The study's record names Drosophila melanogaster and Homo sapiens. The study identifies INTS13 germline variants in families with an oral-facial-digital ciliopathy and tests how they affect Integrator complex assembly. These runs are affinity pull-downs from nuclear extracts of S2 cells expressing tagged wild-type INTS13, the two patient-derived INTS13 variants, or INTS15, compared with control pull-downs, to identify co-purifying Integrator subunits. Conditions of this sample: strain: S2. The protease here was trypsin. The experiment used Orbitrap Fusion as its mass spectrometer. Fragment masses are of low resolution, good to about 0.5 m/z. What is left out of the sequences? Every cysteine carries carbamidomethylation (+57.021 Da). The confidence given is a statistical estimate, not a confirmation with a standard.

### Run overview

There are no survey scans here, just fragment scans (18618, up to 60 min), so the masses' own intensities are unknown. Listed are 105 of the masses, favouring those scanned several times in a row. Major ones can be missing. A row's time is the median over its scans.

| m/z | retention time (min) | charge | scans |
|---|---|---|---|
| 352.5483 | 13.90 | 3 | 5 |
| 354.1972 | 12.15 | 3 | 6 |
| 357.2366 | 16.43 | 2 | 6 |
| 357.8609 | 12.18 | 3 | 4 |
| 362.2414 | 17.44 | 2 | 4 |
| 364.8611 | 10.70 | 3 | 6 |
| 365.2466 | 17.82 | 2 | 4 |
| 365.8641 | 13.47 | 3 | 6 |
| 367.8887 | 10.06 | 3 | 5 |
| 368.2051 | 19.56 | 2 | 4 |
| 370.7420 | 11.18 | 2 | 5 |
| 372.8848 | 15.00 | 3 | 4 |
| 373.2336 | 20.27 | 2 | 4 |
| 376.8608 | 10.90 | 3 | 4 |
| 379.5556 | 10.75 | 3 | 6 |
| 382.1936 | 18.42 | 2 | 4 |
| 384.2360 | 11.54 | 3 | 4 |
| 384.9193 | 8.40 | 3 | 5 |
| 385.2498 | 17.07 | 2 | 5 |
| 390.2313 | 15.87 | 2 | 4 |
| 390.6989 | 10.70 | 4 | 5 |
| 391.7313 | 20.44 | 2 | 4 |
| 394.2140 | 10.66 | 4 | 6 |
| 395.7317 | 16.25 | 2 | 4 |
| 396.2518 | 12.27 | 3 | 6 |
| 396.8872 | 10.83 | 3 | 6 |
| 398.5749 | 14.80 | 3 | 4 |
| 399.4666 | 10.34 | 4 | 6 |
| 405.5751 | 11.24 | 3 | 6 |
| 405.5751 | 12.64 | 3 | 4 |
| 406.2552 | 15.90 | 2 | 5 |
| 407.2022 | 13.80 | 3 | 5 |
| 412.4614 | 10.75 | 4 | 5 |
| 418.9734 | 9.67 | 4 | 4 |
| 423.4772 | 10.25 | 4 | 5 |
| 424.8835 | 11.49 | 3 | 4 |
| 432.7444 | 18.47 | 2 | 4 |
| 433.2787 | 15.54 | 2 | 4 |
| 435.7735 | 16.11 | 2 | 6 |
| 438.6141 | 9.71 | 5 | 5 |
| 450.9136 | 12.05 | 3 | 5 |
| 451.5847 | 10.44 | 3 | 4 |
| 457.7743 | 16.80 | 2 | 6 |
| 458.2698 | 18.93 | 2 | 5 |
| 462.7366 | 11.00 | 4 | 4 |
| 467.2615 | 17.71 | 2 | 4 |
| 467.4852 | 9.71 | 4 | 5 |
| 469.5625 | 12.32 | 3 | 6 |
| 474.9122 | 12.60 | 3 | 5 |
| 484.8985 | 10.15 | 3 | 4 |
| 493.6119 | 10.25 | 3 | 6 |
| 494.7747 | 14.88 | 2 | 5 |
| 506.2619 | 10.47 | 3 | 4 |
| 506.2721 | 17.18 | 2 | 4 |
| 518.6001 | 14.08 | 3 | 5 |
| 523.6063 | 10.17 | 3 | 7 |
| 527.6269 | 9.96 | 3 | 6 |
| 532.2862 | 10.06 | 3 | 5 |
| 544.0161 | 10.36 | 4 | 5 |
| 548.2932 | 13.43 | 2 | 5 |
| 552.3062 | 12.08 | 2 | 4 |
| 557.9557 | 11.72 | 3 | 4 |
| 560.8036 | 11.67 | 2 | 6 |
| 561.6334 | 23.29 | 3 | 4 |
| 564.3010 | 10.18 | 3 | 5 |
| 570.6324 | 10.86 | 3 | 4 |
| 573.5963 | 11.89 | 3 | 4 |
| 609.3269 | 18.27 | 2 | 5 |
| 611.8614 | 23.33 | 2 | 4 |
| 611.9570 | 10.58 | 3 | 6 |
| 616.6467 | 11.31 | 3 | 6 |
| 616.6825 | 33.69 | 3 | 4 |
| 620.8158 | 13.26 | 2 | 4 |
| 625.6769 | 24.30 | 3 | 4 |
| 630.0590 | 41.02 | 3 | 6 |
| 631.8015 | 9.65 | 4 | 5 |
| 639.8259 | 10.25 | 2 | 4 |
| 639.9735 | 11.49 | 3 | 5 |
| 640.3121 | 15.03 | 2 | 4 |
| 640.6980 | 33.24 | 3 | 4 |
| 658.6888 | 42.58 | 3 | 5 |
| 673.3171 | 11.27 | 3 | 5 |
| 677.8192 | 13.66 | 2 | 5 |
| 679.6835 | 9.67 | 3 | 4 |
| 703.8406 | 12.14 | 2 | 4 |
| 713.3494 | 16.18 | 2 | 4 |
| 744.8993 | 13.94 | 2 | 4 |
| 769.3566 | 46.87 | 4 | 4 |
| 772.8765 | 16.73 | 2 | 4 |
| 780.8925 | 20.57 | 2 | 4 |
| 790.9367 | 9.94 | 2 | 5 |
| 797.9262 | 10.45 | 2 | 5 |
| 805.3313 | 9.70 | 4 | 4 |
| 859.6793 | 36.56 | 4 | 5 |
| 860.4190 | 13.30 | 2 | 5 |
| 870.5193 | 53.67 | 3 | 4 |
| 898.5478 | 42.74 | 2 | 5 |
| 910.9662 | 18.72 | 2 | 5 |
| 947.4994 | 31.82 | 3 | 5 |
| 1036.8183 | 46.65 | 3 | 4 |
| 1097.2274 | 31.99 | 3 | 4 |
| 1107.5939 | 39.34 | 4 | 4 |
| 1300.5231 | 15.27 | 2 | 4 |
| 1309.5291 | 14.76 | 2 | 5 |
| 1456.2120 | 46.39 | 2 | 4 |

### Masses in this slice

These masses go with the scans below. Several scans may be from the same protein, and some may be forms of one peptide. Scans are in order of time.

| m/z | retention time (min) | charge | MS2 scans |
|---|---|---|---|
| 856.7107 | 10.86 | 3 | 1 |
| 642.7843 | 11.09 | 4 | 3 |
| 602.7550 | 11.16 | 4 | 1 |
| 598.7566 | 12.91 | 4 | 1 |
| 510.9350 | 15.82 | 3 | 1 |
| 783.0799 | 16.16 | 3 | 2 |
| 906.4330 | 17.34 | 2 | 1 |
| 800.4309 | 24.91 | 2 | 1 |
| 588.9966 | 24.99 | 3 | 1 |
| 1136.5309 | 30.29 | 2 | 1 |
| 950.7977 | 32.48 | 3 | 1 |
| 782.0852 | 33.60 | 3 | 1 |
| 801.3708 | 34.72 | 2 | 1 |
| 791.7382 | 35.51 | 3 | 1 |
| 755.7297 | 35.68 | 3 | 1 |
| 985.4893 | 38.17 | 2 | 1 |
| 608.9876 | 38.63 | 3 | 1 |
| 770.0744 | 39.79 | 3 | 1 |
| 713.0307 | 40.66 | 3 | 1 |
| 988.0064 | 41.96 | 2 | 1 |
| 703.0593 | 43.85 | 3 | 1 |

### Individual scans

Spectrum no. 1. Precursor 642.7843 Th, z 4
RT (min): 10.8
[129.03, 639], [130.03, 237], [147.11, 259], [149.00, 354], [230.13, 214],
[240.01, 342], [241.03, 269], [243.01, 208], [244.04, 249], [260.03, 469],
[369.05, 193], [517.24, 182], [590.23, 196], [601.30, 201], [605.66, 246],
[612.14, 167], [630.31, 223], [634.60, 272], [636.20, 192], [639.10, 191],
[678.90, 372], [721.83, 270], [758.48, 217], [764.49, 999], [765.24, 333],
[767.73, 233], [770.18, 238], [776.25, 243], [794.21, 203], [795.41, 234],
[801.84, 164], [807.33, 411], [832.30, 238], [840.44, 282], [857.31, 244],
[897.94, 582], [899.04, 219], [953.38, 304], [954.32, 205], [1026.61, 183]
Peak assignments: {"y_1+": 147.11, "y_7+": 794.21, "y_10++": 590.23, "y_14++": 840.44, "y_15++": 897.94, "y_17++": 1026.61, "b_2+": 260.03, "b_4+": 517.24, "y_1-H2O+": 129.03, "b_2-NH3+": 243.01, "y_13++ or y_7-H2O+": 776.25}
Rank 1: MQQEEQDQEQDKEKDEFNAAK, very likely, 90%

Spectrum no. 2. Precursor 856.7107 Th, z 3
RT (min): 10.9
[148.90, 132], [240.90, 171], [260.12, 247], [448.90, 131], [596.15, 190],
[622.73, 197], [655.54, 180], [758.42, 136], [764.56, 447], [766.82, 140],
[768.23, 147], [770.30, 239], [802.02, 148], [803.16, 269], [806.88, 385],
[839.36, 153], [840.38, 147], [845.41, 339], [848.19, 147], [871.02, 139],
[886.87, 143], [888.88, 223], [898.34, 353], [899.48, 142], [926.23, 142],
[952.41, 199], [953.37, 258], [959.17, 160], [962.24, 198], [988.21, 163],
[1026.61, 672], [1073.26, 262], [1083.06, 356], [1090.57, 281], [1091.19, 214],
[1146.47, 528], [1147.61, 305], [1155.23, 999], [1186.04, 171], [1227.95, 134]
The same neutral mass as scan 1, at another charge and at about the same time. The peaks in common include scan 1's b_2+, y_15++ and y_17++.
Peak assignments: {"y_15++": 898.34, "y_16++": 962.24, "y_17++": 1026.61, "y_18++": 1091.19, "y_19++": 1155.23, "b_2+": 260.12, "b_9+": 1146.47, "y_15-H2O++": 888.88, "b_9+ 13C": 1147.61}
Rank 1: MQQEEQDQEQDKEKDEFNAAK, very likely, 90%

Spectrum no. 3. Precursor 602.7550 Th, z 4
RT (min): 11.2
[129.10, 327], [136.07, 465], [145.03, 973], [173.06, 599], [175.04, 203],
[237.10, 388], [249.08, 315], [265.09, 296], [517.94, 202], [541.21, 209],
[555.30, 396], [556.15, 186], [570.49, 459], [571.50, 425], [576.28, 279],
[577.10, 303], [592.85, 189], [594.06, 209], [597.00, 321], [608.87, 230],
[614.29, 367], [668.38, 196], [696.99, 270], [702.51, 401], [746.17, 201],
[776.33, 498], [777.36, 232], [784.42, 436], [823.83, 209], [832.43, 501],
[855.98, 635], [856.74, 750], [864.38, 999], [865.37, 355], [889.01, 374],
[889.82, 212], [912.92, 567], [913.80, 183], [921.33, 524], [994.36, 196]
Peak assignments: {"y_1+": 175.04, "y_12++": 776.33, "y_12+++": 517.94, "y_13++": 856.74, "y_14++": 912.92, "y_15++": 994.36, "y_17+++": 746.17, "b_2+": 173.06, "y_4-H2O+": 541.21, "a_2+": 145.03, "Imm-Y": 136.07}
Rank 1: TAM[+15.9949]TYICGECHHENEMRPR, likely, 70% or TAMTYICGECHHENEM[+15.9949]RPR, long shot, 20%
These differ only in where the modification sits.

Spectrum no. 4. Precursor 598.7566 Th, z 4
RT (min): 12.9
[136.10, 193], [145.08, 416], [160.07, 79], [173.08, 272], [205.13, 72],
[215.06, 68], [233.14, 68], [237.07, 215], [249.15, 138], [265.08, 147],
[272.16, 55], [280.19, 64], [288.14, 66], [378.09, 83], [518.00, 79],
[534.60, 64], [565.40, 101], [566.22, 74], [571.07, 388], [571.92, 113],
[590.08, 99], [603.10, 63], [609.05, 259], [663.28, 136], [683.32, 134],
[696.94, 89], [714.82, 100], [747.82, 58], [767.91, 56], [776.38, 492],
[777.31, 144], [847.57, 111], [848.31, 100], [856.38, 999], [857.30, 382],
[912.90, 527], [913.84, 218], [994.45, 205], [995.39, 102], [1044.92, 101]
Peak assignments: {"y_2+": 272.16, "y_4++": 280.19, "y_10++": 683.32, "y_11++": 747.82, "y_12++": 776.38, "y_12+++": 518.00, "y_13++": 856.38, "y_14++": 912.90, "y_14+++": 609.05, "y_15++": 994.45, "y_16++": 1044.92, "b_2+": 173.08, "y_13-H2O++": 847.57, "a_2+": 145.08, "Imm-Y": 136.10}
Rank 1: TAMTYICGECHHENEMRPR, near certain, 99%

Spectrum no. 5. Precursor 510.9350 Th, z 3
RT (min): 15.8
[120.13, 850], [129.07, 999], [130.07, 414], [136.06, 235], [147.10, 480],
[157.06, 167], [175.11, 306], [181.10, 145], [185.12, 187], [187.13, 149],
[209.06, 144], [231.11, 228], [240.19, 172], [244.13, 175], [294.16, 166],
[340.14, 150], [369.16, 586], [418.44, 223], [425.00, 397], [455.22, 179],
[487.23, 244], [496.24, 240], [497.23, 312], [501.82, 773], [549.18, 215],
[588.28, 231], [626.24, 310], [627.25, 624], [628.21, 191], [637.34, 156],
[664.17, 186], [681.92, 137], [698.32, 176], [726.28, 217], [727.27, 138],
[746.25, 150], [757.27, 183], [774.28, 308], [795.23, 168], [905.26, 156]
Peak assignments: {"y_1+": 175.11, "y_3+": 369.16, "y_3++": 185.12, "y_4+": 497.23, "y_5+": 626.24, "y_6+": 757.27, "b_4+": 496.24, "b_5+": 627.25, "b_6+": 774.28, "b_7+": 905.26, "y_1-H2O+": 157.06, "a_1+": 129.07, "Imm-F": 120.13, "b_5+ 13C": 628.21}
Rank 1: RPIEMFMEKPPR, near certain, 99%

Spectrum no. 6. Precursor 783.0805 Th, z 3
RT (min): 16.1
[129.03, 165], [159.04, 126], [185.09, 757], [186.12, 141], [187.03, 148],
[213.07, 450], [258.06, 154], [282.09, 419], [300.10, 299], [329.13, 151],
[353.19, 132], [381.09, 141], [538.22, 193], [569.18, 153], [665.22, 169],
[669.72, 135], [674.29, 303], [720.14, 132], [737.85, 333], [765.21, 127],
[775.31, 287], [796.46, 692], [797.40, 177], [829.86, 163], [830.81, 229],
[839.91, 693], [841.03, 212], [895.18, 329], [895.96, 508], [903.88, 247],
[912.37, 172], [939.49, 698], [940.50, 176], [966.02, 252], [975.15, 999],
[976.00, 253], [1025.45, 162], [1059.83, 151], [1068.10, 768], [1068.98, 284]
Peak assignments: {"y_6+": 674.29, "y_7+": 775.31, "y_8+": 912.37, "y_9+": 1025.45, "y_15++": 796.46, "y_16++": 839.91, "y_17++": 903.88, "y_18++": 939.49, "y_19++": 975.15, "y_21++": 1068.10, "b_2+": 213.07, "b_3+": 300.10, "y_1-H2O+": 129.03, "y_3-H2O+": 329.13, "y_16-H2O++": 830.81, "y_19-H2O++": 966.02, "b_3-H2O+": 282.09, "b_4-H2O+": 381.09, "a_2+": 185.09}
Rank 1: IVSVAAQSPSSSAHLHTPETSLK, near certain, 99%

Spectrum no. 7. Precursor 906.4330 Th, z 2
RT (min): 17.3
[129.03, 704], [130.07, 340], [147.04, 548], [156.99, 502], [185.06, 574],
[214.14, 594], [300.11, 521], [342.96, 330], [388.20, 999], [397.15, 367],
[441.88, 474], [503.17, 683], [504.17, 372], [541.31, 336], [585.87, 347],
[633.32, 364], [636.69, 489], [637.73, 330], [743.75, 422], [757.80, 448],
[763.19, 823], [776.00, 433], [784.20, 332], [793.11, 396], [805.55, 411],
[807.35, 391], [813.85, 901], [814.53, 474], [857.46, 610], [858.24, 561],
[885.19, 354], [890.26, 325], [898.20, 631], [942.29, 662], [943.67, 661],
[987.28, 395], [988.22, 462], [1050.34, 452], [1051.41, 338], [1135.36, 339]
Peak assignments: {"y_1+": 147.04, "y_6+": 784.20, "y_7+": 885.19, "y_8+": 942.29, "y_14++": 814.53, "b_2+": 185.06, "y_1-H2O+": 129.03, "a_2+": 156.99}
Rank 1: AINSQENLGTYTCNVK, very likely, 90%

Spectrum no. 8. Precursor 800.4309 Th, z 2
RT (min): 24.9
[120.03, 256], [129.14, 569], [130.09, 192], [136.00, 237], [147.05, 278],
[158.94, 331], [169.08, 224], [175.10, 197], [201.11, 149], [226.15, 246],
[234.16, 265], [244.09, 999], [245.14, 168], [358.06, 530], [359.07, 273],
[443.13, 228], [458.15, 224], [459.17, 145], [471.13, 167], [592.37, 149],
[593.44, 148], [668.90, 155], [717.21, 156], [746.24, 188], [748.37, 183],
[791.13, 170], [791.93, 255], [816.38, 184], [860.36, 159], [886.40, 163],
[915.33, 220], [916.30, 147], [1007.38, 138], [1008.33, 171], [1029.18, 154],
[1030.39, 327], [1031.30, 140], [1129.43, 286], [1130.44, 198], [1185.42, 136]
Peak assignments: {"y_1+": 147.05, "y_2+": 244.09, "y_3+": 359.07, "y_6+": 717.21, "y_7+": 816.38, "y_8+": 915.33, "y_8++": 458.15, "y_9+": 1030.39, "y_10+": 1129.43, "b_3+": 358.06, "b_4+": 471.13, "y_1-H2O+": 129.14, "a_4+": 443.13, "y_2-H2O+ or b_2-H2O+": 226.15, "y_8+ 13C": 916.30, "y_9+ 13C": 1031.30, "y_10+ 13C": 1130.44}
Rank 1: WGNIVDVVVMKDPK, near certain, 99%

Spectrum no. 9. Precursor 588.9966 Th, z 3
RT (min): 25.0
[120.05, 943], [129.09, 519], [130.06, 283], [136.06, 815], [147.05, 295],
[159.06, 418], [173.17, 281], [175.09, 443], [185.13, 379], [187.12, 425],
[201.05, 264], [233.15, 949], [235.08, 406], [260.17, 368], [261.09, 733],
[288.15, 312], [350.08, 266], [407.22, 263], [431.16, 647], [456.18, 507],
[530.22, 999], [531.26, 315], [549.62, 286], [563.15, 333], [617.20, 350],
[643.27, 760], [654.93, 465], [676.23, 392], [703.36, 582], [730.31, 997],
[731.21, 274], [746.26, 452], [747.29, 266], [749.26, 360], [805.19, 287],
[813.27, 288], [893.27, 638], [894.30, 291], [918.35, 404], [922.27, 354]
Peak assignments: {"y_1+": 175.09, "y_3+": 431.16, "y_4+": 530.22, "y_5+": 643.27, "y_6+": 730.31, "y_11++": 654.93, "y_12++": 703.36, "b_2+": 261.09, "a_2+": 233.15, "Imm-F": 120.05, "y_4+ 13C": 531.26, "y_6+ 13C": 731.21}
Rank 1: LFVPHDVNLSLVQQR, near certain, 99%

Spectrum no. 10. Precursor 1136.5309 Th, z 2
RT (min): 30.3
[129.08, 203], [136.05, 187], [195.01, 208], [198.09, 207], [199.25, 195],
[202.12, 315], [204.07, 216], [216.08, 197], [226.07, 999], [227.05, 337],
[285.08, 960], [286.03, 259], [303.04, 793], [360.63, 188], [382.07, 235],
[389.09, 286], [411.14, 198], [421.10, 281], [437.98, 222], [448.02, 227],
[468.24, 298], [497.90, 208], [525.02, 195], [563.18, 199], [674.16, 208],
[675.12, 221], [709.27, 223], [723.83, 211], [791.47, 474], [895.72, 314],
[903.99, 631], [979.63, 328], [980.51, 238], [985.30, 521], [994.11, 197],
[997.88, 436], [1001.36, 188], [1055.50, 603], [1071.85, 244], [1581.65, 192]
Peak assignments: {"y_2+": 204.07, "y_4+": 468.24, "y_8+": 1001.36, "y_14+": 1581.65, "y_14++": 791.47, "y_16++": 903.99, "y_17++": 985.30, "b_2+": 202.12, "b_3+": 303.04, "b_5+": 563.18, "y_1-H2O+": 129.08, "y_9-NH3+": 1055.50, "b_3-H2O+": 285.08, "b_4-H2O+": 448.02, "b_6-NH3+": 674.16, "a_4+": 437.98, "Imm-Y": 136.05}
Rank 1: SNTYPQPEGLLAECMLTYGK, very likely, 90%

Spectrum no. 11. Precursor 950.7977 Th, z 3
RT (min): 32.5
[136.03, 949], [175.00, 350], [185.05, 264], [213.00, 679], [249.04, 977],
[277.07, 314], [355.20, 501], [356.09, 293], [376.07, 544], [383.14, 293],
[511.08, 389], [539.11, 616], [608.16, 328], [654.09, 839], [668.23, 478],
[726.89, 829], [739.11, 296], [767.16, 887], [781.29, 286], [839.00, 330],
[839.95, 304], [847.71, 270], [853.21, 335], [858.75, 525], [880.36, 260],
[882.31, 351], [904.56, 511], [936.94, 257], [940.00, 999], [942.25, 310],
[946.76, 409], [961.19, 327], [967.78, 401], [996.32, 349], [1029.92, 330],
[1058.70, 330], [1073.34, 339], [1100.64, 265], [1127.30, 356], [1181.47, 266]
Peak assignments: {"y_1+": 175.00, "y_4+": 539.11, "y_5+": 668.23, "y_6+": 781.29, "y_7+": 882.31, "y_8+": 996.32, "y_9+": 1127.30, "y_12++": 726.89, "y_14++": 847.71, "y_15++": 904.56, "y_16++": 961.19, "y_19++": 1181.47, "y_21+++": 858.75, "b_2+": 277.07, "b_12-H2O++": 739.11, "a_2+": 249.04, "Imm-Y": 136.03}
Rank 1: IYPDYYDIIQNPIDMNTIEHNIR, near certain, 99%

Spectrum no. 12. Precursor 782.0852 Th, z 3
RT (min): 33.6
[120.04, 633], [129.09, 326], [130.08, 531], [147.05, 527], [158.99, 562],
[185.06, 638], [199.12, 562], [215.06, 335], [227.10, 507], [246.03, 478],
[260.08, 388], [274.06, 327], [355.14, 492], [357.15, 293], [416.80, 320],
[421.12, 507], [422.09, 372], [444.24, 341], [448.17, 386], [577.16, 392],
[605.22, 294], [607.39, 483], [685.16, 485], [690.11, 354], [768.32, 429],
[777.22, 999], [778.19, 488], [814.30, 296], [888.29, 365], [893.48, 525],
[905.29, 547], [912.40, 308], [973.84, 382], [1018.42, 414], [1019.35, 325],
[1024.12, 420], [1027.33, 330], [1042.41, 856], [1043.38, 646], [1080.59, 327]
Peak assignments: {"y_1+": 147.05, "y_2+": 260.08, "y_4+": 448.17, "y_5+": 577.16, "y_7+": 777.22, "y_8+": 905.29, "y_9+": 1018.42, "y_15++": 893.48, "y_16++": 973.84, "y_17++": 1024.12, "y_18++": 1080.59, "b_2+": 185.06, "b_9+": 1027.33, "b_10++": 607.39, "Imm-W": 158.99, "y_7+ 13C": 778.19, "y_9+ 13C": 1019.35}
Rank 1: LAITCPNKEWLLQSIEGMIK, near certain, 99%

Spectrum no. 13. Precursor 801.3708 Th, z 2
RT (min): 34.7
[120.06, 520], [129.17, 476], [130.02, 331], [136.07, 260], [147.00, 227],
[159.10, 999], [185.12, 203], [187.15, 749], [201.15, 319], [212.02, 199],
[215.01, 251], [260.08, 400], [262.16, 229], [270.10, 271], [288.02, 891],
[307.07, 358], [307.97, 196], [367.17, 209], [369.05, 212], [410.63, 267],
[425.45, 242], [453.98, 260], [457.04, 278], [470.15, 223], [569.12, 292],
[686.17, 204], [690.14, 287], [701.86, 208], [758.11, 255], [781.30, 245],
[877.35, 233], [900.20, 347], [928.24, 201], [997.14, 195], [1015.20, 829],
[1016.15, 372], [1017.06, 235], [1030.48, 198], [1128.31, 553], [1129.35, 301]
Peak assignments: {"y_1+": 147.00, "y_2+": 307.07, "y_3+": 453.98, "y_7+": 900.20, "y_8+": 1015.20, "y_9+": 1128.31, "y_12++": 758.11, "b_2+": 187.15, "b_3+": 288.02, "b_3-H2O+": 270.10, "a_3+": 260.08, "y_4+ or b_5-H2O+": 569.12, "Imm-F": 120.06, "y_8+ 13C": 1016.15, "y_9+ 13C": 1129.35}
Rank 1: SVTWLDSMLDFCK, near certain, 99%

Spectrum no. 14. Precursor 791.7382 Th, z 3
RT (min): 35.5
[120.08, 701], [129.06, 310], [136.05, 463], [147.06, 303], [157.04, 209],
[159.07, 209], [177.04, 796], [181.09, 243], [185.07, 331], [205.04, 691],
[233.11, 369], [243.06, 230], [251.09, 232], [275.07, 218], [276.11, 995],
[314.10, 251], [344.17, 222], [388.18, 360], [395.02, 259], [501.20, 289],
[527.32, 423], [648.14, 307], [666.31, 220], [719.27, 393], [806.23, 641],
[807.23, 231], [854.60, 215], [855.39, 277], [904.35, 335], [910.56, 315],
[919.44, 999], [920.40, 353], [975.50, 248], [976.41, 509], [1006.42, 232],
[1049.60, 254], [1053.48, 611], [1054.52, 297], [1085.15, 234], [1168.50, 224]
Peak assignments: {"y_1+": 147.06, "y_2+": 275.07, "y_3+": 388.18, "y_4+": 501.20, "y_4++": 251.09, "y_9+": 1053.48, "y_9++": 527.32, "y_10+": 1168.50, "y_11++": 666.31, "y_14++": 855.39, "y_15++": 919.44, "y_16++": 976.41, "y_17++": 1049.60, "y_18++": 1085.15, "b_2+": 205.04, "b_3+": 276.11, "y_1-H2O+": 129.06, "a_2+": 177.04, "Imm-F": 120.08, "Imm-Y": 136.05, "y_9+ 13C": 1054.52}
Rank 1: GFAFIEFDDYDPVDKIILQK, near certain, 99%

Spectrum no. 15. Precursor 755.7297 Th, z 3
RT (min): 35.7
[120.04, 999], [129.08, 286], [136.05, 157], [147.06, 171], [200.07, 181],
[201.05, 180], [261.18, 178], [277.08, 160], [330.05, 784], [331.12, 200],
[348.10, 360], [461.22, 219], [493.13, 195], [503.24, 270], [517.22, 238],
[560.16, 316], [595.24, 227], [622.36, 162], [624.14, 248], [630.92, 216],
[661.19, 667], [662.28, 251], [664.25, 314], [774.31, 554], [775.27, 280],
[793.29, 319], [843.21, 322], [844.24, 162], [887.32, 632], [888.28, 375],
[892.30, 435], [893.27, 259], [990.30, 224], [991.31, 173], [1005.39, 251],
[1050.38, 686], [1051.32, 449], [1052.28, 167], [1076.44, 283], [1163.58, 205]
Peak assignments: {"y_1+": 147.06, "y_3+": 331.12, "y_5+": 517.22, "y_6+": 664.25, "y_7+": 793.29, "y_8+": 892.30, "y_9+": 1005.39, "y_9++": 503.24, "y_10+": 1076.44, "b_8+": 843.21, "b_9+": 990.30, "b_11++": 595.24, "b_12++": 630.92, "Imm-F": 120.04, "b_8+ 13C": 844.24, "y_8+ 13C": 893.27, "b_9+ 13C": 991.31}
Rank 1: KLGEDNSVFAQALVEFGEALK, near certain, 99%

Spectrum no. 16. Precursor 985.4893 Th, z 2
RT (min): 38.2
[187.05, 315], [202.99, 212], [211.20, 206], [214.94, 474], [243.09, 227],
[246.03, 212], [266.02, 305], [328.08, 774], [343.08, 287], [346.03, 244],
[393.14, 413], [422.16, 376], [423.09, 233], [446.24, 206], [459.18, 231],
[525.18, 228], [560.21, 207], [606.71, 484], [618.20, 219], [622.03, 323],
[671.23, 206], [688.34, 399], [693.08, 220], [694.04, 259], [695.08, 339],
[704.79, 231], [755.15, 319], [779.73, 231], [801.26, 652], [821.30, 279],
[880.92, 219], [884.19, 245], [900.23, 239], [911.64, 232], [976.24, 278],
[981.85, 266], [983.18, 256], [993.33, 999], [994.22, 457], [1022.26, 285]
Peak assignments: nothing assigned
Rank 1: unidentified

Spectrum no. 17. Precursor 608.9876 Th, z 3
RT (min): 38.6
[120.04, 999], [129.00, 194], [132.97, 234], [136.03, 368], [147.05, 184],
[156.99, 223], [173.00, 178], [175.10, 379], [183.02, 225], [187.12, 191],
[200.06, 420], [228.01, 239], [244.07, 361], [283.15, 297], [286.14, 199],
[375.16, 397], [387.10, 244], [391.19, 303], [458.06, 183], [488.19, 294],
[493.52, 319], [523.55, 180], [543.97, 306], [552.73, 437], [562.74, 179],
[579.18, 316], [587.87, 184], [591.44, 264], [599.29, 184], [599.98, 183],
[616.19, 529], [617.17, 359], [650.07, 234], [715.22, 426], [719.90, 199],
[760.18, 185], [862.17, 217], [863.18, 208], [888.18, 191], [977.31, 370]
Peak assignments: {"y_1+": 175.10, "y_3+": 375.16, "y_4+": 488.19, "y_5+": 616.19, "y_6+": 715.22, "y_7+": 862.17, "y_8+": 977.31, "b_2+": 228.01, "b_3+": 391.19, "y_1-H2O+": 156.99, "y_5-NH3+": 599.29, "b_13-H2O++": 760.18, "a_2+": 200.06, "Imm-F": 120.04, "Imm-Y": 136.03}
Rank 1: NIYSELQDFVQLSLR, near certain, 99%

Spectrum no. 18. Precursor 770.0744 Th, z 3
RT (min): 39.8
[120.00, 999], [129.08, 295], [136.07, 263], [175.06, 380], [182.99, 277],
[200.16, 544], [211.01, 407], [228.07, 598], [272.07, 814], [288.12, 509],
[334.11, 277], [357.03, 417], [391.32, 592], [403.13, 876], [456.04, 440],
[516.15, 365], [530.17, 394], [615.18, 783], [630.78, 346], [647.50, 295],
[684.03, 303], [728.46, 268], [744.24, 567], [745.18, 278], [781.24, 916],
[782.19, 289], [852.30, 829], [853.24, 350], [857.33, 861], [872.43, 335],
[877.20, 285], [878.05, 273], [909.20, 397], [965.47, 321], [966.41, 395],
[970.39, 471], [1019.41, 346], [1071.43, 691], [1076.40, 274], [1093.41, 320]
Peak assignments: {"y_6+": 781.24, "y_6++": 391.32, "y_7+": 852.30, "y_8+": 965.47, "y_9+": 1093.41, "b_2+": 228.07, "b_3+": 357.03, "b_4+": 456.04, "b_13++": 728.46, "y_1-H2O+": 129.08, "y_9-NH3+": 1076.40, "b_2-NH3+": 211.01, "y_15++ or b_16-H2O++": 877.20, "Imm-F": 120.00, "Imm-Y": 136.07, "y_6+ 13C": 782.19, "y_7+ 13C": 853.24}
Rank 1: NLEVVPLFGDMQIAPFNYIK, very likely, 90%

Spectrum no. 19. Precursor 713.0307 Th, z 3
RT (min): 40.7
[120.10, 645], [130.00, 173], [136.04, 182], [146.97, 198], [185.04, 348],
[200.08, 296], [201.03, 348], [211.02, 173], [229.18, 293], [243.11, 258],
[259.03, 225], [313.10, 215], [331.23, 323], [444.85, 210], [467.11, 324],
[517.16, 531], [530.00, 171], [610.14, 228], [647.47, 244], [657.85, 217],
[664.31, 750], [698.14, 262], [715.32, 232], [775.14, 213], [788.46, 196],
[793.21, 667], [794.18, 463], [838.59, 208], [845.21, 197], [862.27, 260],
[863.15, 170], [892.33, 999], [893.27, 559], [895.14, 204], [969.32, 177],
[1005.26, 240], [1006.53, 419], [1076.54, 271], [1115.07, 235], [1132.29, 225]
Compared with scan 15, the neutral mass is about 128.10 Da lighter. Recurring here: that scan's y_1+, y_3+, y_5+, y_6+, y_7+, y_8+, y_9+ and y_10+. Moved by the same mass: that scan's b_8+ to 715.32 (b_7+ here), b_9+ to 862.27 (b_8+ here).
Peak assignments: {"y_1+": 146.97, "y_3+": 331.23, "y_5+": 517.16, "y_5++": 259.03, "y_6+": 664.31, "y_7+": 793.21, "y_8+": 892.33, "y_9+": 1005.26, "y_10+": 1076.54, "b_7+": 715.32, "b_8+": 862.27, "b_9++": 467.11, "b_11+": 1132.29, "y_1-NH3+": 130.00, "y_2-NH3+": 243.11, "y_3-H2O+": 313.10, "y_7-H2O+": 775.14, "b_7-NH3+": 698.14, "b_8-NH3+": 845.21, "Imm-F": 120.10, "b_8+ 13C": 863.15, "y_8+ 13C": 893.27}
Rank 1: LGEDNSVFAQALVEFGEALK, near certain, 99%

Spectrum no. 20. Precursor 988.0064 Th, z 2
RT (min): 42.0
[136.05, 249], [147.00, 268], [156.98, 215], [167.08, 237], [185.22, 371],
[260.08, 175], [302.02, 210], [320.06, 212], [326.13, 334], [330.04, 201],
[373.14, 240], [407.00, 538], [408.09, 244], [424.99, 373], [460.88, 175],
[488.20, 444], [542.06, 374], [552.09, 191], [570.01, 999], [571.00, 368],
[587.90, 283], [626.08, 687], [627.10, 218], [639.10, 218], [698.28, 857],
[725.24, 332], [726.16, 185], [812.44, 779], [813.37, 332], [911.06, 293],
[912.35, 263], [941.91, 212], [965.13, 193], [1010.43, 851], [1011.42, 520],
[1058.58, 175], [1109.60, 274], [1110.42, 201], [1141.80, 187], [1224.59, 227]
Peak assignments: {"y_1+": 147.00, "y_2+": 260.08, "y_3+": 373.14, "y_4+": 488.20, "y_6+": 698.28, "y_7+": 812.44, "y_9+": 1010.43, "y_10+": 1109.60, "y_11+": 1224.59, "b_4+": 424.99, "b_8+": 965.13, "b_3-H2O+": 320.06, "b_4-H2O+": 407.00, "b_5-H2O+": 570.01, "Imm-Y": 136.05, "b_5-H2O+ 13C": 571.00, "y_7+ 13C": 813.37, "y_9+ 13C": 1011.42, "y_10+ 13C": 1110.42}
Rank 1: [-17.0265]-QEPSYYDVVVNPIDLLK, near certain, 99%

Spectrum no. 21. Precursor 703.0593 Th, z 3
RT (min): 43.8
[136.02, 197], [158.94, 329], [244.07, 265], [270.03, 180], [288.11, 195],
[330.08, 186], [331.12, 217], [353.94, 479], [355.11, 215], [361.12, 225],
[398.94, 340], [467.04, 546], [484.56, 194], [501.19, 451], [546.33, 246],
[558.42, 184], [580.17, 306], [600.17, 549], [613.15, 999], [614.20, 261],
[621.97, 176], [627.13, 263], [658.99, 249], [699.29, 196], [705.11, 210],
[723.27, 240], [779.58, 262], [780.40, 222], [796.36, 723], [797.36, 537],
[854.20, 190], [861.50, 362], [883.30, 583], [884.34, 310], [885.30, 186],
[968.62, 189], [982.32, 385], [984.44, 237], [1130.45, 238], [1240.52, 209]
Peak assignments: {"y_3+": 331.12, "y_5+": 501.19, "y_6+": 600.17, "y_7+": 699.29, "y_8+": 796.36, "y_9+": 883.30, "y_10+": 982.32, "y_12+": 1240.52, "b_3+": 353.94, "b_4+": 467.04, "b_5+": 580.17, "b_11++": 613.15, "b_13++": 705.11, "y_9+ 13C": 884.34}
Rank 1: [-17.0265]-QELLLSTVEEVSPVVGIVGR, near certain, 99%

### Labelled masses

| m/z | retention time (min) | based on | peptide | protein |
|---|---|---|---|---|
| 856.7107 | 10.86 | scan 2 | MQQEEQDQEQDKEKDEFNAAK | polybromo-RA |
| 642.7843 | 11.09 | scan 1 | MQQEEQDQEQDKEKDEFNAAK | polybromo-RA |
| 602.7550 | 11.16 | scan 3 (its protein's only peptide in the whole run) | TAM[+15.9949]TYICGECHHENEMRPR (site uncertain) | Polr2K (rests on one peptide) |
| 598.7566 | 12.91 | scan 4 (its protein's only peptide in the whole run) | TAMTYICGECHHENEMRPR | Polr2K (rests on one peptide) |
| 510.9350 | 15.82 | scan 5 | RPIEMFMEKPPR | polybromo-RA |
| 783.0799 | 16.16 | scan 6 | IVSVAAQSPSSSAHLHTPETSLK | IP13307p (Q4V527) |
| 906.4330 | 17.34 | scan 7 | AINSQENLGTYTCNVK | APC4 |
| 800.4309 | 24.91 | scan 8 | WGNIVDVVVMKDPK | Hrb87F |
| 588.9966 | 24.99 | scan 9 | LFVPHDVNLSLVQQR | APC4 |
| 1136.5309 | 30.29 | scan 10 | SNTYPQPEGLLAECMLTYGK | EndoA |
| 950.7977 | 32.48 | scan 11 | IYPDYYDIIQNPIDMNTIEHNIR | polybromo-RA |
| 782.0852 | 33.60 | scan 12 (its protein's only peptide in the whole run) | LAITCPNKEWLLQSIEGMIK | p53 (rests on one peptide) |
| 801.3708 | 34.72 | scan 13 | SVTWLDSMLDFCK | IP13307p (Q4V527) |
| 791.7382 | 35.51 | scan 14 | GFAFIEFDDYDPVDKIILQK | Hrb87F |
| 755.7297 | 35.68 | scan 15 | KLGEDNSVFAQALVEFGEALK | EndoA |
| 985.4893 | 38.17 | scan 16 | not assigned | - |
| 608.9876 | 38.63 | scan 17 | NIYSELQDFVQLSLR | Cyfip |
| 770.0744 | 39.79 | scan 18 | NLEVVPLFGDMQIAPFNYIK | Cyfip |
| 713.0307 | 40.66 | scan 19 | LGEDNSVFAQALVEFGEALK | EndoA |
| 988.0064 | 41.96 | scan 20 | [-17.0265]-QEPSYYDVVVNPIDLLK | polybromo-RA |
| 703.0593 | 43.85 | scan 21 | [-17.0265]-QELLLSTVEEVSPVVGIVGR | polybromo-RA |

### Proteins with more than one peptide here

- Scans 1, 2, 5, 11, 20 and 21: 5 peptides of FI03643p (polybromo-RA, B7FNJ0). These scans cover residues 108-124, 558-569, 571-593, 919-939 and 1202-1221 of its 1680 residues.
- Scans 6 and 13: 2 peptides of IP13307p (CG15415, Q4V527). These scans cover residues 346-358 and 439-461 of its 790 residues.
- Scans 7 and 9: 2 peptides of Anaphase-promoting complex subunit 4 (APC4, Q95R47). These scans cover residues 111-126 and 510-524 of its 775 residues.
- Scans 8 and 14: 2 peptides of Heterogeneous nuclear ribonucleoprotein 87F (Hrb87F, P48810). These scans cover residues 47-60 and 157-176 of its 385 residues.
- Scans 10, 15 and 19: 3 peptides of Endophilin-A (EndoA, Q8T390). These scans cover residues 83-123 of its 369 residues.
- Scans 17 and 18: 2 peptides of Cytoplasmic FMR1-interacting protein (Cyfip, Q9VF87). These scans cover residues 301-320 and 474-488 of its 1291 residues.